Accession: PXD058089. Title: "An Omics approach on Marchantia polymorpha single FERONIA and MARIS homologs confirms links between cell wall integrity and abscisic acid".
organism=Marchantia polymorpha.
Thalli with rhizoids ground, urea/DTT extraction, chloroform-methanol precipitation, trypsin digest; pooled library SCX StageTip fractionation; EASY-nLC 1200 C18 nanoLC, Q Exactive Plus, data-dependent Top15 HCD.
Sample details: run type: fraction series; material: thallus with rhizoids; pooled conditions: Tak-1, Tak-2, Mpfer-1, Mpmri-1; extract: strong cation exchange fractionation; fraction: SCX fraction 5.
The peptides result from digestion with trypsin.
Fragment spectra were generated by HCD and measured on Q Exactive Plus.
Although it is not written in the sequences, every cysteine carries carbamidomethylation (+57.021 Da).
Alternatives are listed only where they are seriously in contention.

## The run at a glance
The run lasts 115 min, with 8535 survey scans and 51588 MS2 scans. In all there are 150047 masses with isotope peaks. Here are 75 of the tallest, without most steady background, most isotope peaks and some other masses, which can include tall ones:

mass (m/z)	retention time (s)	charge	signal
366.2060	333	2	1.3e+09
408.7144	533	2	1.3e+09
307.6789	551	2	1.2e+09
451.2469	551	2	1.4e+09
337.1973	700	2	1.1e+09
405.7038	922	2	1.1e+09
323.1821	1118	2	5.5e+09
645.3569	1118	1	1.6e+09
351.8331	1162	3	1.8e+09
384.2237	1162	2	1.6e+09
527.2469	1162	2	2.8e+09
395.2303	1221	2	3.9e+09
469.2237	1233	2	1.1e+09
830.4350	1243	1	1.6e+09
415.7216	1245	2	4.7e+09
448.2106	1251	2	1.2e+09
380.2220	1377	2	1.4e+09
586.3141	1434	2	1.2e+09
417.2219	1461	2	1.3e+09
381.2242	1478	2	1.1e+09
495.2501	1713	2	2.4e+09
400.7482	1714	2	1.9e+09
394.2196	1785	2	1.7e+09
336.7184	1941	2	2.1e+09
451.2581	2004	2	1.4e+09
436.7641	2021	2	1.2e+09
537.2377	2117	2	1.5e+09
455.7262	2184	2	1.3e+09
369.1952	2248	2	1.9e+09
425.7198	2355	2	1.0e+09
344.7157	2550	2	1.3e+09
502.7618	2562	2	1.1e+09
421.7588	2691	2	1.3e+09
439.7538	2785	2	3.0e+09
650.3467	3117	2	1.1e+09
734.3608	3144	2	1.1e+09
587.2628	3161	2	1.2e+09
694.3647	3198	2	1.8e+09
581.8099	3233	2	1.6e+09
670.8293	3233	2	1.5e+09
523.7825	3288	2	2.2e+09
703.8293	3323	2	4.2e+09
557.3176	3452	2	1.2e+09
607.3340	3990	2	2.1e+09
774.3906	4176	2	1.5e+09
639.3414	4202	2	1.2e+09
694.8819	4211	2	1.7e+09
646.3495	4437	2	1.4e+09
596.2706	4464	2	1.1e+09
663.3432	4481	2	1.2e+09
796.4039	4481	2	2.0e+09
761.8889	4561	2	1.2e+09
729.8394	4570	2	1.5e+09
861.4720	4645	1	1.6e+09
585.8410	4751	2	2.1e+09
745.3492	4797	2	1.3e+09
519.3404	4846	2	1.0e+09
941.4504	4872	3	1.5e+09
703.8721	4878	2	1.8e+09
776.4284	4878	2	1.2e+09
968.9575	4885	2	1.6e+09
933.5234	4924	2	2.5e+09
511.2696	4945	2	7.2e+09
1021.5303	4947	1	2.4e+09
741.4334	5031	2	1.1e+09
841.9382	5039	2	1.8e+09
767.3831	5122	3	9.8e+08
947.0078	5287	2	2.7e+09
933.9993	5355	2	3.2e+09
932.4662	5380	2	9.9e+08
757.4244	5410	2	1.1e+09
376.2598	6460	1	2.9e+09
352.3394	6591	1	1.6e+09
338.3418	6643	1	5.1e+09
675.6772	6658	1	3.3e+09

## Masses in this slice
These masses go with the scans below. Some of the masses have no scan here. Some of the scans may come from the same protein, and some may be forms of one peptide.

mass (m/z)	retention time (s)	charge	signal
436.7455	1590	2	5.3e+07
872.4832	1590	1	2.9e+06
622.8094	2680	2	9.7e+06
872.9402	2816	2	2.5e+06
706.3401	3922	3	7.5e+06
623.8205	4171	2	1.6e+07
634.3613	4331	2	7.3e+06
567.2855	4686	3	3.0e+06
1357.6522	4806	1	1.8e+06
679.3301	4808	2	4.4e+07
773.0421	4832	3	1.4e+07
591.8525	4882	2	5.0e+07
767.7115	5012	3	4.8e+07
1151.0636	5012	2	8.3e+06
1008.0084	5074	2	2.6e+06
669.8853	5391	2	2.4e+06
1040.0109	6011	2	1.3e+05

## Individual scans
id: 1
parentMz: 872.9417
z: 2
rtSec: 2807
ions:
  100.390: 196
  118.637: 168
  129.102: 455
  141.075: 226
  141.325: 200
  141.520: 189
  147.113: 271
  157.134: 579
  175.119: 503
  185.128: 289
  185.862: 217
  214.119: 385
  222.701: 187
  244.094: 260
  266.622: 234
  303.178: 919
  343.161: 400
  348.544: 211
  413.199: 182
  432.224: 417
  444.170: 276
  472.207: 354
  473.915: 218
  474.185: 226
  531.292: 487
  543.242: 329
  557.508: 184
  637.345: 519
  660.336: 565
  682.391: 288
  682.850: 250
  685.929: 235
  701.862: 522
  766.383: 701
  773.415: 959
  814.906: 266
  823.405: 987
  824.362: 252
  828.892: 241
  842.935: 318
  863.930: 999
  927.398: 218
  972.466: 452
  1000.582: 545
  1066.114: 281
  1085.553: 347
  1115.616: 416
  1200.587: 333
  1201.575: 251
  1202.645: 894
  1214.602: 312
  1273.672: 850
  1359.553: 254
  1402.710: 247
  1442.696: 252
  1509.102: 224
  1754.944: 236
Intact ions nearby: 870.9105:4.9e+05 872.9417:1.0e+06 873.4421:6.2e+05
Possible identities: {"VNEEASDKVLEVEQR": 0.99}
Identified fragments: 863.930 precursor-H2O++, 823.405 y14++, 773.415 y6, 303.178 y2, 1202.645 y10, 1273.672 y11, 766.383 y13++, 660.336 y5, 1000.582 y8, 701.862 y12++, 637.345 y11++, 175.119 y1, 531.292 y4, 972.466 b9, 432.224 y3, 1115.616 y9, 343.161 b3, 214.119 b2, 472.207 b4, 1085.553 b10, 543.242 b5, 1214.602 b11, 444.170 internal NEEA, 814.906 y14-NH3++, 244.094 internal NE, 1442.696 b13, 1402.710 y12

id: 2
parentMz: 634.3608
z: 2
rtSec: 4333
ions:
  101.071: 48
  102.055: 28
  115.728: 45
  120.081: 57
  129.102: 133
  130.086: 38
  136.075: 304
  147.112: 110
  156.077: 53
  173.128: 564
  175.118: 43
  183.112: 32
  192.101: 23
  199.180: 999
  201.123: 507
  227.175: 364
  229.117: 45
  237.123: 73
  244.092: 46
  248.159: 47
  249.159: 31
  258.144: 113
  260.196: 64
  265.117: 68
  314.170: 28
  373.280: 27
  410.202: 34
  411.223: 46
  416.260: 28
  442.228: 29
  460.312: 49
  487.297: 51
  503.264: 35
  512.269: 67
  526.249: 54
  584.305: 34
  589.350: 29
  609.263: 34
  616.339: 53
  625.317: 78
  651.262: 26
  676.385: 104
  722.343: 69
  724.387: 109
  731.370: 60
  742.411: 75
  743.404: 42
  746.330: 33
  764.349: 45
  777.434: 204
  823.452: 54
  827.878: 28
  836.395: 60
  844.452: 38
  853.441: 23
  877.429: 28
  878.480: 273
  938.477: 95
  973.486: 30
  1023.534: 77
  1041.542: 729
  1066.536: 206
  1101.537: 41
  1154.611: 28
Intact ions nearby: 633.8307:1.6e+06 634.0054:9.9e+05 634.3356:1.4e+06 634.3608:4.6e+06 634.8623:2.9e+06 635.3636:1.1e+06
Possible identities: {"LIYTTSESILK": 0.99}
Identified fragments: 199.180 a2, 1041.542 y9, 173.128 internal SI-CO, 201.123 internal SI, 227.175 b2, 136.075 immonium Y, 878.480 y8, 777.434 y7, 129.102 y1-H2O, 147.112 y1, 676.385 y6, 1023.534 y9-H2O, 237.123 internal YT-CO, 265.117 internal YT, 512.269 y9-H2O++, 260.196 y2, 460.312 y4, 130.086 y1-NH3, 183.112 internal SI-H2O, 589.350 y5, 102.055 immonium E, 877.429 b8-H2O, 373.280 y3

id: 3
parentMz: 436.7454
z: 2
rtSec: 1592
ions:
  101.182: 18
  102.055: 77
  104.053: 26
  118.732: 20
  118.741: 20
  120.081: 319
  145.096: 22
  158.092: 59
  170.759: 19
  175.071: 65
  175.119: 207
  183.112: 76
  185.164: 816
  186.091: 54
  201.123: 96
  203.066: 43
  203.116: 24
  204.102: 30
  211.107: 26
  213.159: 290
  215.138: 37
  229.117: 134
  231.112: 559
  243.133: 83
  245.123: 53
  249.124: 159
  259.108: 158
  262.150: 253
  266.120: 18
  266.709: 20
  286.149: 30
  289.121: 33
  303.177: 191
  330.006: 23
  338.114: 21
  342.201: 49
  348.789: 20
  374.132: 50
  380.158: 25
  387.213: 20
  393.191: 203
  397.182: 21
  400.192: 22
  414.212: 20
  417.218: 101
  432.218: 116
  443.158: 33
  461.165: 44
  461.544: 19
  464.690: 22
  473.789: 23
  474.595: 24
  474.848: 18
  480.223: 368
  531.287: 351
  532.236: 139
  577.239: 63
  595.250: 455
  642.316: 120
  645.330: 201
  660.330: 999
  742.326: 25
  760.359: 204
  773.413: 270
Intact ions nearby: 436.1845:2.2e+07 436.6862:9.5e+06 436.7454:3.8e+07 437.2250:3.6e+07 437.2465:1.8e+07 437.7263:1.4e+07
Against scan 1, this peptide measures about 872.39 Da lighter. Recurring here: that scan's y1, y2, y3, y4, y5 and y6. Moved by the same mass, divided by the ion's charge: scan 1's b10 to 213.159 (b2 here), b11 to 342.201 (b3 here), y14++ to 387.213 (y6++ here).
Possible identities: {"VLEVEQR": 0.99}
Identified fragments: 660.330 y5, 185.164 a2, 531.287 y4, 213.159 b2, 773.413 y6, 175.119 y1, 303.177 y2, 229.117 internal EV, 642.316 y5-H2O, 432.218 y3, 201.123 internal EV-CO, 243.133 internal LE, 102.055 immonium E, 158.092 y1-NH3, 342.201 b3, 215.138 internal LE-CO, 286.149 y2-NH3, 211.107 internal EV-H2O, 414.212 y3-H2O, 387.213 y6++

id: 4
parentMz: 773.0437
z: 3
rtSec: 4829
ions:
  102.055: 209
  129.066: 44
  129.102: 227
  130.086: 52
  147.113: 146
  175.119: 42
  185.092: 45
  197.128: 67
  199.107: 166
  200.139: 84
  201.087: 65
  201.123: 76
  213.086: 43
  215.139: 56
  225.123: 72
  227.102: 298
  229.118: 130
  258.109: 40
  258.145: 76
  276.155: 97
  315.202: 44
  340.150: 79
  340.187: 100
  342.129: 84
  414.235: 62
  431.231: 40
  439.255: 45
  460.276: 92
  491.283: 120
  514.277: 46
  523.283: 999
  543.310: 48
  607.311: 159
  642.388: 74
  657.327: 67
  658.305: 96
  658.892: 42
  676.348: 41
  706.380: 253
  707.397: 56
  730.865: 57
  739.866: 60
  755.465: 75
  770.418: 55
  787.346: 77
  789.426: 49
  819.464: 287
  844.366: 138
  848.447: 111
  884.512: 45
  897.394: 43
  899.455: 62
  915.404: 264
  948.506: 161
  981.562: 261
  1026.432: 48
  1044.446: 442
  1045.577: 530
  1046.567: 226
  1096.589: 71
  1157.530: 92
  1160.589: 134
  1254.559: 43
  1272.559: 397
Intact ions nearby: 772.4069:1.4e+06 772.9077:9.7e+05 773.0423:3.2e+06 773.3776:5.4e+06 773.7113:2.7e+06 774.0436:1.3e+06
Possible identities: {"AKVDEDEGAELDPELVM(ox)AIEK": 0.99}
Identified fragments: 523.283 y9++, 1044.446 b10, 1272.559 b12, 227.102 internal PE, 819.464 y7, 915.404 b9, 981.562 y9-CH4SO, 706.380 y6, 129.102 y1-H2O, 102.055 immonium E, 199.107 b4-NH3++, 948.506 y8, 607.311 y5, 147.113 y1, 844.366 b8, 1160.589 y10, 229.118 internal LD, 491.283 y9-CH4SO++, 340.187 internal PEL, 276.155 y2, 658.305 b6, 1157.530 b11, 460.276 y4, 200.139 b2, 342.129 internal DPE, 787.346 b7, 258.145 y2-H2O, 201.123 internal LD-CO, 755.465 y7-CH4SO, 1096.589 y10-CH4SO, 657.327 internal PELVM(ox)A, 201.087 internal AE, 414.235 b4, 130.086 y1-NH3, 543.310 y5-CH4SO, 1026.432 b10-H2O, 514.277 y9-H2O++, 439.255 internal PELV, 185.092 internal DP-CO, 884.512 y8-CH4SO, 129.066 internal GA, 213.086 internal DP, 897.394 b9-H2O, 431.231 internal LVM(ox)A, 258.109 internal EGA

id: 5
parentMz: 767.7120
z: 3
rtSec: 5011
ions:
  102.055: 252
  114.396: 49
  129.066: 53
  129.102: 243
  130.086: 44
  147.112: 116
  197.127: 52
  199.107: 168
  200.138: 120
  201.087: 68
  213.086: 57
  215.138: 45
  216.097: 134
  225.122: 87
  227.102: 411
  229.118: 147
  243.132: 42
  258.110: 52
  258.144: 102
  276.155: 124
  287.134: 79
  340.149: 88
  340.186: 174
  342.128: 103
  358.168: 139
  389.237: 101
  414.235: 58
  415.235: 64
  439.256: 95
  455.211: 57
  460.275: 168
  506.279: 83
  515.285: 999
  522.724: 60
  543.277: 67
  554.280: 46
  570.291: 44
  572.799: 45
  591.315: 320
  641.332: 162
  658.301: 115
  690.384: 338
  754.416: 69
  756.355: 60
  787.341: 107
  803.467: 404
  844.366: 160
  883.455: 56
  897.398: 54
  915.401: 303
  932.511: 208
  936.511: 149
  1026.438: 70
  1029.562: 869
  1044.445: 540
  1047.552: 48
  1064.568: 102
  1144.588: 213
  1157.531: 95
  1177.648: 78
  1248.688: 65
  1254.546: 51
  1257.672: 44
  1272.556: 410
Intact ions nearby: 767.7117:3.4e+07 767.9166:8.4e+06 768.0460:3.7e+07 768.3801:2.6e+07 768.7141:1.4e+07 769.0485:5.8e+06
Compared with scan 4, the neutral mass is about 16.00 Da lighter. Shared peaks include scan 4's b8, b9, b10, b11, b12, y1, y2 and y4. Moved by the same mass, divided by the ion's charge: scan 4's y5 to 591.315, y6 to 690.384, y7 to 803.467, y8 to 932.511, y9++ to 515.285.
Possible identities: {"AKVDEDEGAELDPELVMAIEK": 0.99}
Identified fragments: 515.285 y9++, 1029.562 y9, 1044.445 b10, 227.102 internal PE, 1272.556 b12, 803.467 y7, 690.384 y6, 591.315 y5, 915.401 b9, 102.055 immonium E, 129.102 y1-H2O, 1144.588 y10, 932.511 y8, 340.186 internal PEL, 199.107 b4-NH3++, 460.275 y4, 641.332 internal PELVMA, 844.366 b8, 229.118 internal LD, 276.155 y2, 200.138 b2, 147.112 y1, 658.301 b6, 787.341 b7, 342.128 internal DPE, 258.144 y2-H2O, 389.237 y3, 439.256 internal PELV, 1157.531 b11, 225.122 internal EL-H2O, 506.279 y9-H2O++, 1026.438 b10-H2O, 201.087 internal AE, 543.277 b5, 415.235 internal LVMA, 522.724 b10++, 414.235 b4, 213.086 internal DP, 455.211 internal ELDP, 897.398 b9-H2O, 129.066 internal GA, 258.110 internal EGA, 1254.546 b12-H2O, 215.138 internal EL-CO, 572.799 y10++, 1257.672 y11, 570.291 internal PELVM, 130.086 y1-NH3, 243.132 internal EL
Probably mixed in: NTAALQGNITFSVAK, 2+, precursor 767.91. Ions: 216.097 b2, 287.134 b3, 358.168 b4, 883.455 b9, 936.511 y9, 1064.568 y10, 1177.648 y11, 1248.688 y12

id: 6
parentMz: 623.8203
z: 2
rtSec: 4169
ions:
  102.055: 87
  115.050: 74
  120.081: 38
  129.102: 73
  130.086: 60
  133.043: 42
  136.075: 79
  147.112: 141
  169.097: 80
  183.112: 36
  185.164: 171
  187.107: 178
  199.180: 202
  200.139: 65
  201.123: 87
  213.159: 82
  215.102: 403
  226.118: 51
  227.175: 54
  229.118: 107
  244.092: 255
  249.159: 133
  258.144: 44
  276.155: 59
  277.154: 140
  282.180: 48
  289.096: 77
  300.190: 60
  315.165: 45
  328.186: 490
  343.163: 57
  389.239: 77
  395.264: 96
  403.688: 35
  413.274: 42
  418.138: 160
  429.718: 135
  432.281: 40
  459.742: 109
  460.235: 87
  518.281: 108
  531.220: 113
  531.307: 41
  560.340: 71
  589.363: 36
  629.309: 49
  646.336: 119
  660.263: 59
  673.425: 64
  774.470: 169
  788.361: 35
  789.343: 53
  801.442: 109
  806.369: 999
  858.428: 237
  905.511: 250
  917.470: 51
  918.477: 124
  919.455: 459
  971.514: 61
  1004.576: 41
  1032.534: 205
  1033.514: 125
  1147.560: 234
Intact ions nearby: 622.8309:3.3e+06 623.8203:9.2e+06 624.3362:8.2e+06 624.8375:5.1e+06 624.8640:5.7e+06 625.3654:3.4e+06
Possible identities: {"VDLICQELEK": 0.99}
Identified fragments: 806.369 y6, 328.186 b3, 919.455 y7, 215.102 b2, 1147.560 y9, 1032.534 y8, 199.180 internal LI-CO, 187.107 a2, 418.138 internal CQE, 147.112 y1, 646.336 y5, 531.220 internal ICQE, 518.281 y4, 229.118 internal DL, 460.235 y7++, 201.123 internal DL-CO, 102.055 immonium E, 389.239 y3, 289.096 internal CQ, 129.102 y1-H2O, 130.086 y1-NH3, 300.190 a3, 276.155 y2, 227.175 internal LI, 789.343 y6-NH3, 629.309 y5-NH3, 258.144 y2-H2O, 133.043 immonium C(cam), 788.361 y6-H2O, 403.688 y6++
Probably mixed in: GGEVMTLQTALK, 2+, precursor 624.34. Ions: 115.050 b2, 244.092 b3, 343.163 b4, 432.281 y4, 560.340 y5, 673.425 y6, 774.470 y7, 905.511 y8, 1004.576 y9

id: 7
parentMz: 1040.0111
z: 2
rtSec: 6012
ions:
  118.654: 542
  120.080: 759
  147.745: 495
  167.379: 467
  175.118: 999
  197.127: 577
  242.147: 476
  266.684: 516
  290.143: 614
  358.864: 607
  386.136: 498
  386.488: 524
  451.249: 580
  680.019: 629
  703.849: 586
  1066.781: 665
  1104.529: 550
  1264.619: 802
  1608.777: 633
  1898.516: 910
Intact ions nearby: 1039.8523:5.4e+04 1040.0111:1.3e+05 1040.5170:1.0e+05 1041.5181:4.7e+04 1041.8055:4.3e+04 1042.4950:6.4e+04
Possible identities: no peptide assigned

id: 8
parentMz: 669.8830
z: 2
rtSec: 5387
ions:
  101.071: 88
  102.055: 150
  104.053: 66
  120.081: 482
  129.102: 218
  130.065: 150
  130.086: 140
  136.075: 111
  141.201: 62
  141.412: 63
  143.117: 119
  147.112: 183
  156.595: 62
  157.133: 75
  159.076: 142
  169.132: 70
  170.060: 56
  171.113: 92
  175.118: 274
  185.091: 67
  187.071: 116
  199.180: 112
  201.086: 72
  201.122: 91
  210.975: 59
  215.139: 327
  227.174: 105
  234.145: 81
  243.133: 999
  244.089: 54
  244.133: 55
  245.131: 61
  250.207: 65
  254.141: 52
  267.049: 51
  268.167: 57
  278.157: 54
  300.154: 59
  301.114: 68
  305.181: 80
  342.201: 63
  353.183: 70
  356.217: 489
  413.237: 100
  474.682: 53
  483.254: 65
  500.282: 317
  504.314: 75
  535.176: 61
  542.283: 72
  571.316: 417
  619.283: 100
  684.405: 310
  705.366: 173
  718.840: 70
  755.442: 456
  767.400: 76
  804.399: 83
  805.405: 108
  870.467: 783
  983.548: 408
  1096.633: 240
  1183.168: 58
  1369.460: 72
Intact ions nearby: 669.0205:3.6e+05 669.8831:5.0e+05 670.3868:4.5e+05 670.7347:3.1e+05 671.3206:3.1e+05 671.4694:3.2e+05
Possible identities: {"IELLDAIAPLDR": 0.99}
Identified fragments: 243.133 b2, 870.467 y8, 356.217 b3, 755.442 y7, 571.316 y5, 983.548 y9, 215.139 a2, 500.282 y4, 684.405 y6, 175.118 y1, 1096.633 y10, 102.055 immonium E, 159.076 internal DA-CO, 187.071 internal DA, 199.180 internal LL-CO, 227.174 internal LL, 413.237 internal LLDA, 483.254 y4-NH3, 342.201 internal LLD, 300.154 internal LDA

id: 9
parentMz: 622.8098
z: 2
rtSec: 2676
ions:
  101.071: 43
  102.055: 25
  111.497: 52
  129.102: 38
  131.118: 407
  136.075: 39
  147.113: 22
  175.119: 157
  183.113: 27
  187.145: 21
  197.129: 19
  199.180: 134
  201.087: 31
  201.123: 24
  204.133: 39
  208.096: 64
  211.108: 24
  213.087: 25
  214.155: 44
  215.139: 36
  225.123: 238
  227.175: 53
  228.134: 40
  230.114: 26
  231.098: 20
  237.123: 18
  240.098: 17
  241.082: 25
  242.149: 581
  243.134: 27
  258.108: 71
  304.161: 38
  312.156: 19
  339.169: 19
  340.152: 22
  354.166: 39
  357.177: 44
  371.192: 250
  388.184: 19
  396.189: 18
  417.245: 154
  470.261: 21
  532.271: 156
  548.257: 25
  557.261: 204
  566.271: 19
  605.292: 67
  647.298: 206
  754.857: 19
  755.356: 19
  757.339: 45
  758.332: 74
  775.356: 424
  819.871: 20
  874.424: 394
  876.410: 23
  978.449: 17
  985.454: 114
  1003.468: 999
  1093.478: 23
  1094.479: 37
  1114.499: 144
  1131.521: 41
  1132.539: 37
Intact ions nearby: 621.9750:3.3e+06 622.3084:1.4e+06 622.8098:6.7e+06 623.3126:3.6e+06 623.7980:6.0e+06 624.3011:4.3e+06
Possible identities: {"LQEVQDDLER": 0.99}
Identified fragments: 1003.468 y8, 242.149 b2, 775.356 y6, 874.424 y7, 371.192 b3, 225.123 b2-NH3, 647.298 y5, 557.261 y9-H2O++, 175.119 y1, 532.271 y4, 417.245 y3, 1114.499 y9-NH3, 985.454 y8-H2O, 758.332 y6-NH3, 258.108 internal QE, 757.339 y6-H2O, 214.155 a2, 357.177 internal QEV, 101.071 immonium Q, 1131.521 y9, 228.134 internal VQ, 354.166 b3-NH3, 304.161 y2, 215.139 internal LE-CO, 243.134 internal LE, 230.114 internal QE-CO, 102.055 immonium E, 470.261 b4, 339.169 internal QEV-H2O, 388.184 y6++, 566.271 y9++, 240.098 internal QE-H2O

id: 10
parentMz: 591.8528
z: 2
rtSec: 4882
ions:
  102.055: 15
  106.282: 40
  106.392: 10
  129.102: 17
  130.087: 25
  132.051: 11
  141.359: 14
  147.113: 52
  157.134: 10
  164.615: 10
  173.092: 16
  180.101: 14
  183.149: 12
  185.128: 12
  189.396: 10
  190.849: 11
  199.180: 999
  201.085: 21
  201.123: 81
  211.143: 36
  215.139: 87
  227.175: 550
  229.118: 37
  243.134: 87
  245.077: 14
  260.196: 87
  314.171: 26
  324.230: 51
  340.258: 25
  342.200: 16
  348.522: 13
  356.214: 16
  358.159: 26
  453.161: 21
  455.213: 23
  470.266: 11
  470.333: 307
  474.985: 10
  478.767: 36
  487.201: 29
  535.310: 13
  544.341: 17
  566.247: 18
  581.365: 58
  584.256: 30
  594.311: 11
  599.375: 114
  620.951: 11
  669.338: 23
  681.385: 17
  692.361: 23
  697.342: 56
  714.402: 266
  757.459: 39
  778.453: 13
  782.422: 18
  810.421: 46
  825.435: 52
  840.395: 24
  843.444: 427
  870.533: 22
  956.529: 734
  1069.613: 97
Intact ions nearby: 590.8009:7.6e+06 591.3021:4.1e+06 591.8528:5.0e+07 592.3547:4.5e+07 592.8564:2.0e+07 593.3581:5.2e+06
Possible identities: {"LLLEDEPLLK": 0.99}
Identified fragments: 199.180 a2, 956.529 y8, 227.175 b2, 843.444 y7, 470.333 y4, 714.402 y6, 599.375 y5, 1069.613 y9, 243.134 internal LE, 260.196 y2, 215.139 internal LE-CO, 581.365 y5-H2O, 825.435 y7-H2O, 147.113 y1, 324.230 internal PLL, 810.421 b7, 478.767 y8++, 211.143 internal PL, 487.201 internal LEDE, 358.159 internal LED, 130.087 y1-NH3, 340.258 b3, 455.213 internal DEPL, 129.102 y1-H2O, 356.214 internal LLE, 102.055 immonium E, 245.077 internal ED, 535.310 y9++, 183.149 internal PL-CO

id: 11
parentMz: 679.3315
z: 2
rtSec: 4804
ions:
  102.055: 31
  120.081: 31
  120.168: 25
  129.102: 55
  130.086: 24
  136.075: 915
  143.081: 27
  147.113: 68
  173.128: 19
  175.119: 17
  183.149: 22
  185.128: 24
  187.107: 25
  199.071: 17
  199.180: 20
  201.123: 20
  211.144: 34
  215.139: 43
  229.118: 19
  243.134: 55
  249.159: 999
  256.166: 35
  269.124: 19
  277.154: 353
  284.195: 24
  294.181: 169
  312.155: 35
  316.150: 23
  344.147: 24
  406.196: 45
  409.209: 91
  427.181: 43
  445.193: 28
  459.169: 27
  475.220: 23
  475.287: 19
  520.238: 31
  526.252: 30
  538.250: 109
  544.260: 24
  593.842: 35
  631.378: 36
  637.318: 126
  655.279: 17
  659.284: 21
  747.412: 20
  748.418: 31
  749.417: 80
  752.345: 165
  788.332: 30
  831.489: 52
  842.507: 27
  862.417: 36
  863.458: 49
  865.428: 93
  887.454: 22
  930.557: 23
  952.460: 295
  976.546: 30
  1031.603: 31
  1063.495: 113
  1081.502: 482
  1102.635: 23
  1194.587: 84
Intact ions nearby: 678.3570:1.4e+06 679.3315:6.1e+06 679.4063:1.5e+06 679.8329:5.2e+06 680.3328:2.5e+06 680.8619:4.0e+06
Possible identities: {"YLESLDVEDFK": 0.99}
Identified fragments: 249.159 a2, 136.075 immonium Y, 1081.502 y9, 277.154 b2, 952.460 y8, 294.181 y2, 752.345 y6, 637.318 y5, 1063.495 y9-H2O, 538.250 y4, 865.428 y7, 409.209 y3, 1194.587 y10, 147.113 y1, 129.102 y1-H2O, 243.134 internal LE, 406.196 b3, 215.139 internal LE-CO, 102.055 immonium E, 120.081 immonium F, 520.238 y4-H2O, 445.193 internal ESLD, 459.169 internal DVED, 344.147 internal DVE, 130.086 y1-NH3, 316.150 internal SLD, 475.220 b4-H2O, 201.123 internal SL, 229.118 internal LD, 173.128 internal SL-CO

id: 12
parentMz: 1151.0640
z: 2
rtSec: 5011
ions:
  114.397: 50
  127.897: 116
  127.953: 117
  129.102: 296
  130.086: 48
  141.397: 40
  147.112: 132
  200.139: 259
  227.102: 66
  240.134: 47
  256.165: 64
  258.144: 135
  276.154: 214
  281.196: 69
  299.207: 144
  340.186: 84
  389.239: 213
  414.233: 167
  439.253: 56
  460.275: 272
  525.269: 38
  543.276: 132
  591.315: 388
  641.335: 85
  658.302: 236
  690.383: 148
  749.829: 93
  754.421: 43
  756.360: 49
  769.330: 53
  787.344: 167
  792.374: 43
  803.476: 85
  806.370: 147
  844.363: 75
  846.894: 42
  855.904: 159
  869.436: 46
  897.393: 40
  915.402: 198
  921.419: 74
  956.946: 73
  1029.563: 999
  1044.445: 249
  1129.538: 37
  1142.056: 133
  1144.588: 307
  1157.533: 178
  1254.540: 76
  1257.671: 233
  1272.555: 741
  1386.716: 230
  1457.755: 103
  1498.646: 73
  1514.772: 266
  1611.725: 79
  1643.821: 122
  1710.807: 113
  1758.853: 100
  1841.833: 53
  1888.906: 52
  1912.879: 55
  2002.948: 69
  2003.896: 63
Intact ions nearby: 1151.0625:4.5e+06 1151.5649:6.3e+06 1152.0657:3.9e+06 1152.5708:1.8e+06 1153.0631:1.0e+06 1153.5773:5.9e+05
The same neutral mass as scan 5, at another charge and at about the same time. Shared peaks include scan 5's y2, y3, y4, y5, y6, y9, y10 and y11.
Possible identities: {"AKVDEDEGAELDPELVMAIEK": 0.99}
Identified fragments: 1029.563 y9, 1272.555 b12, 591.315 y5, 1144.588 y10, 129.102 y1-H2O, 460.275 y4, 1514.772 y14, 200.139 b2, 1044.445 b10, 658.302 b6, 1257.671 y11, 1386.716 y12, 276.154 y2, 389.239 y3, 915.402 b9, 1157.533 b11, 414.233 b4, 787.344 b7, 855.904 b16++, 690.383 y6, 806.370 b15++, 299.207 b3, 258.144 y2-H2O, 1142.056 precursor-H2O++, 147.112 y1, 543.276 b5, 1643.821 y15, 1710.807 b16, 1457.755 y13, 1758.853 y16, 749.829 b14++, 641.335 internal PELVMA, 340.186 internal PEL, 1611.725 b15, 1254.540 b12-H2O, 844.363 b8, 921.419 b17++, 1498.646 b14, 956.946 b18++, 281.196 b3-H2O, 227.102 internal PE, 439.253 internal PELV, 1912.879 b18, 1841.833 b17, 769.330 b7-H2O, 130.086 y1-NH3, 846.894 b16-H2O++, 897.393 b9-H2O, 525.269 b5-H2O, 1129.538 a11

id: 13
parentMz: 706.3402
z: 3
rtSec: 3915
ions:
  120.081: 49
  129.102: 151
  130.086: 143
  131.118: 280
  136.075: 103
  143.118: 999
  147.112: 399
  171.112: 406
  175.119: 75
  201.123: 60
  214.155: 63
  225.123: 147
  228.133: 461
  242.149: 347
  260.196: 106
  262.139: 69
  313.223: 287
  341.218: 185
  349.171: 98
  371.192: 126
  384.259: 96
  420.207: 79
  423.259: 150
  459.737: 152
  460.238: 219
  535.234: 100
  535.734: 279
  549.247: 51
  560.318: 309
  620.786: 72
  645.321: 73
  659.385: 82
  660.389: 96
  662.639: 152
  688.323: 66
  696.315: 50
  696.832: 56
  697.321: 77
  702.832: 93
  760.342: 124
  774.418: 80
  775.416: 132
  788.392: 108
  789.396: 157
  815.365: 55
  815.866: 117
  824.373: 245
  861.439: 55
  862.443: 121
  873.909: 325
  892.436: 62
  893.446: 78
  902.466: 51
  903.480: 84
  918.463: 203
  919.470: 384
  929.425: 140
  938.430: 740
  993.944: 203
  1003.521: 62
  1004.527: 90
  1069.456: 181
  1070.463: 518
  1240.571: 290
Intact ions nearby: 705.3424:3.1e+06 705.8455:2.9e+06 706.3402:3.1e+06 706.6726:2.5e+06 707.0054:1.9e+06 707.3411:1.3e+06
Relative to scan 9, this peptide measures about 872.39 Da heavier. Shared peaks include scan 9's b2 and b3. Moved by the same mass, divided by the ion's charge: scan 9's y6++ to 824.373 (y14++ here).
Possible identities: {"LQEVQDDLERVNEEASDK": 0.99}
Identified fragments: 938.430 y16++, 147.112 y1, 242.149 b2, 873.909 y15++, 824.373 y14++, 993.944 y17-NH3++, 129.102 y1-H2O, 225.123 b2-NH3, 130.086 y1-NH3, 929.425 y16-H2O++, 371.192 b3, 760.342 y13++, 815.866 y14-NH3++, 349.171 y3, 702.832 y12++, 420.207 y4, 645.321 y11++, 262.139 y2, 214.155 a2, 815.365 y14-H2O++, 549.247 y5, 696.315 b6-NH3

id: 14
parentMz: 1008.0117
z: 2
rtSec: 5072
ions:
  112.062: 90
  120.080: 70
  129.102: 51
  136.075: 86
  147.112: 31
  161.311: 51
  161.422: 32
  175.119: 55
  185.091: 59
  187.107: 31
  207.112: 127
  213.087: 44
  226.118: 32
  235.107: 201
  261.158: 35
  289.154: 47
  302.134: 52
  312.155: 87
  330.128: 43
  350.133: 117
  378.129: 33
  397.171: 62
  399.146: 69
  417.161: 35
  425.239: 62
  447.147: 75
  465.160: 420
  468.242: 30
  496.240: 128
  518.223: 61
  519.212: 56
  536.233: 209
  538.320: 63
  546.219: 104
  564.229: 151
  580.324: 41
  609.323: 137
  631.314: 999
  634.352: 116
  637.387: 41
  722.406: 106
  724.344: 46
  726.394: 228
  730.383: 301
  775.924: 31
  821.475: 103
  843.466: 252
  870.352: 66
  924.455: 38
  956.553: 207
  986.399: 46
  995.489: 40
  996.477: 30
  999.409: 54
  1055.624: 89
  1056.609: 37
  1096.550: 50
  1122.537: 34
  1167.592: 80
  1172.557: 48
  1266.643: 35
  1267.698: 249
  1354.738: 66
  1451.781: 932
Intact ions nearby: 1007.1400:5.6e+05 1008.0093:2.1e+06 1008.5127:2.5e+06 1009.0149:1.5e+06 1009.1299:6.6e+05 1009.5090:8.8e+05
Possible identities: {"SFDDVPSPDVIIVPGGSGTR": 0.99}
Identified fragments: 631.314 y7, 1451.781 y15, 465.160 b4, 730.383 y8, 843.466 y9, 1267.698 y13, 726.394 y15++, 536.233 a5, 956.553 y10, 235.107 b2, 564.229 b5, 609.323 internal PSPDVI, 496.240 internal PSPDV, 207.112 a2, 350.133 b3, 634.352 y13++, 546.219 b5-H2O, 1055.624 y11, 312.155 internal DVP, 447.147 b4-H2O, 120.080 immonium F, 1354.738 y14, 538.320 internal PDVII, 425.239 internal PDVI, 397.171 internal PSPD, 185.091 internal PS, 175.119 y1, 213.087 internal PD, 330.128 internal DDV, 637.387 internal PDVIIV, 378.129 internal FDD, 775.924 y16++

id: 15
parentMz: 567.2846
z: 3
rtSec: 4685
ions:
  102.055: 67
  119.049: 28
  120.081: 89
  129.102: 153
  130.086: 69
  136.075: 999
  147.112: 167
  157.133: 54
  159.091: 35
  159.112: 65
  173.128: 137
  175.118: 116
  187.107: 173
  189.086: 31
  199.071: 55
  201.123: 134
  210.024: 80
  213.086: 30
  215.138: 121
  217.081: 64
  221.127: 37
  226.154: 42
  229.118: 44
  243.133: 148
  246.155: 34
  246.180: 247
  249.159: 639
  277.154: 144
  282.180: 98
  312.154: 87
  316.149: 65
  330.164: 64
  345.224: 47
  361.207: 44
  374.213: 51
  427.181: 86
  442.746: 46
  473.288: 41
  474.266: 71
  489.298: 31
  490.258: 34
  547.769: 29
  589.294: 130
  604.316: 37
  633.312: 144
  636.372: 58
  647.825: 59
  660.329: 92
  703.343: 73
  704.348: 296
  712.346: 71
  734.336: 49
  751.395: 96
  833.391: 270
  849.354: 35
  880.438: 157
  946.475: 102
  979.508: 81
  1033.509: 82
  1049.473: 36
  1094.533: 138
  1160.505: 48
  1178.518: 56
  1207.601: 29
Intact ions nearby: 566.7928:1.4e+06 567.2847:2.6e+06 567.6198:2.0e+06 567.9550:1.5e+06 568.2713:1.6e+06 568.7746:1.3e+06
Relative to scan 11, the neutral mass is about 342.18 Da heavier. Shared peaks include scan 11's b2 and y1. Moved by the same mass: that scan's y2 to 636.372 (y5 here), y3 to 751.395 (y6 here), y4 to 880.438 (y7 here), y5 to 979.508 (y8 here), y6 to 1094.533 (y9 here).
Possible identities: {"YLESLDVEDFKDVK": 0.99}
Identified fragments: 136.075 immonium Y, 249.159 a2, 246.180 y2, 147.112 y1, 880.438 y7, 129.102 y1-H2O, 243.133 internal LE, 277.154 b2, 1094.533 y9, 173.128 internal SL-CO, 201.123 internal SL, 215.138 internal LE-CO, 751.395 y6, 120.081 immonium F, 312.154 internal LES-H2O, 979.508 y8, 712.346 y12++, 130.086 y1-NH3, 102.055 immonium E, 316.149 internal SLD, 217.081 internal ES, 330.164 internal LES, 647.825 y11++, 636.372 y5, 199.071 internal ES-H2O, 361.207 y3, 229.118 internal LD, 604.316 y10++, 490.258 y8++, 189.086 internal ES-CO, 489.298 y4, 547.769 y9++
Probably mixed in: VSLEACVQAR, 2+, precursor 566.79. Ions: 175.118 y1, 187.107 b2, 246.155 y2, 374.213 y3, 633.312 y5, 704.348 y6, 833.391 y7, 946.475 y8, 1033.509 y9

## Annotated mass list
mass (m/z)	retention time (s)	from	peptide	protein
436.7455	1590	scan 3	VLEVEQR	Uncharacterized protein (A0AAF6B3R1)
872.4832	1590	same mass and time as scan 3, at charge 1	VLEVEQR	Uncharacterized protein (A0AAF6B3R1)
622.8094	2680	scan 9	LQEVQDDLER	Uncharacterized protein (A0AAF6B3R1)
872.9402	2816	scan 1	VNEEASDKVLEVEQR	Uncharacterized protein (A0AAF6B3R1)
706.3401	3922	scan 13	LQEVQDDLERVNEEASDK	Uncharacterized protein (A0AAF6B3R1)
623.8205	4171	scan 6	VDLICQELEK	Plastid lipid-associated protein/fibrillin conserved domain-containing protein (A0AAF6AJV4)
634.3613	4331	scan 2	LIYTTSESILK	Plastid lipid-associated protein/fibrillin conserved domain-containing protein (A0AAF6AJV4)
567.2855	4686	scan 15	YLESLDVEDFKDVK	Uncharacterized protein (A0AAF6B3R1)
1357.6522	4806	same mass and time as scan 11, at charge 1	YLESLDVEDFK	Uncharacterized protein (A0AAF6B3R1)
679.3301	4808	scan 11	YLESLDVEDFK	Uncharacterized protein (A0AAF6B3R1)
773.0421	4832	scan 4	AKVDEDEGAELDPELVM(ox)AIEK	Uncharacterized protein (A0AAF6B3R1)
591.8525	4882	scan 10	LLLEDEPLLK	DJ-1/PfpI domain-containing protein (A0A176VN50)
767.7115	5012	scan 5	AKVDEDEGAELDPELVMAIEK	Uncharacterized protein (A0AAF6B3R1)
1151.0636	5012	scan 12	AKVDEDEGAELDPELVMAIEK	Uncharacterized protein (A0AAF6B3R1)
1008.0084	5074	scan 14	SFDDVPSPDVIIVPGGSGTR	DJ-1/PfpI domain-containing protein (A0A176VN50)
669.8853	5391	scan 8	IELLDAIAPLDR	Plastid lipid-associated protein/fibrillin conserved domain-containing protein (A0AAF6AJV4)
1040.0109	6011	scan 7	unlabelled	-

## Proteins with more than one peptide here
- Scans 1, 3, 4, 5, 9, 11, 12, 13 and 15: 7 peptides of Uncharacterized protein (Mp_3g22840, A0AAF6B3R1). These scans cover residues 8-53 and 100-113 of its 267 residues.
- Scans 2, 6 and 8: 3 peptides of Plastid lipid-associated protein/fibrillin conserved domain-containing protein (Mp_1g00160, A0AAF6AJV4). These scans cover residues 99-110, 122-131 and 150-160 of its 266 residues.
- Scans 10 and 14: 2 peptides of DJ-1/PfpI domain-containing protein (AXG93_1275s1420, A0A176VN50). These scans cover residues 62-91 of its 226 residues.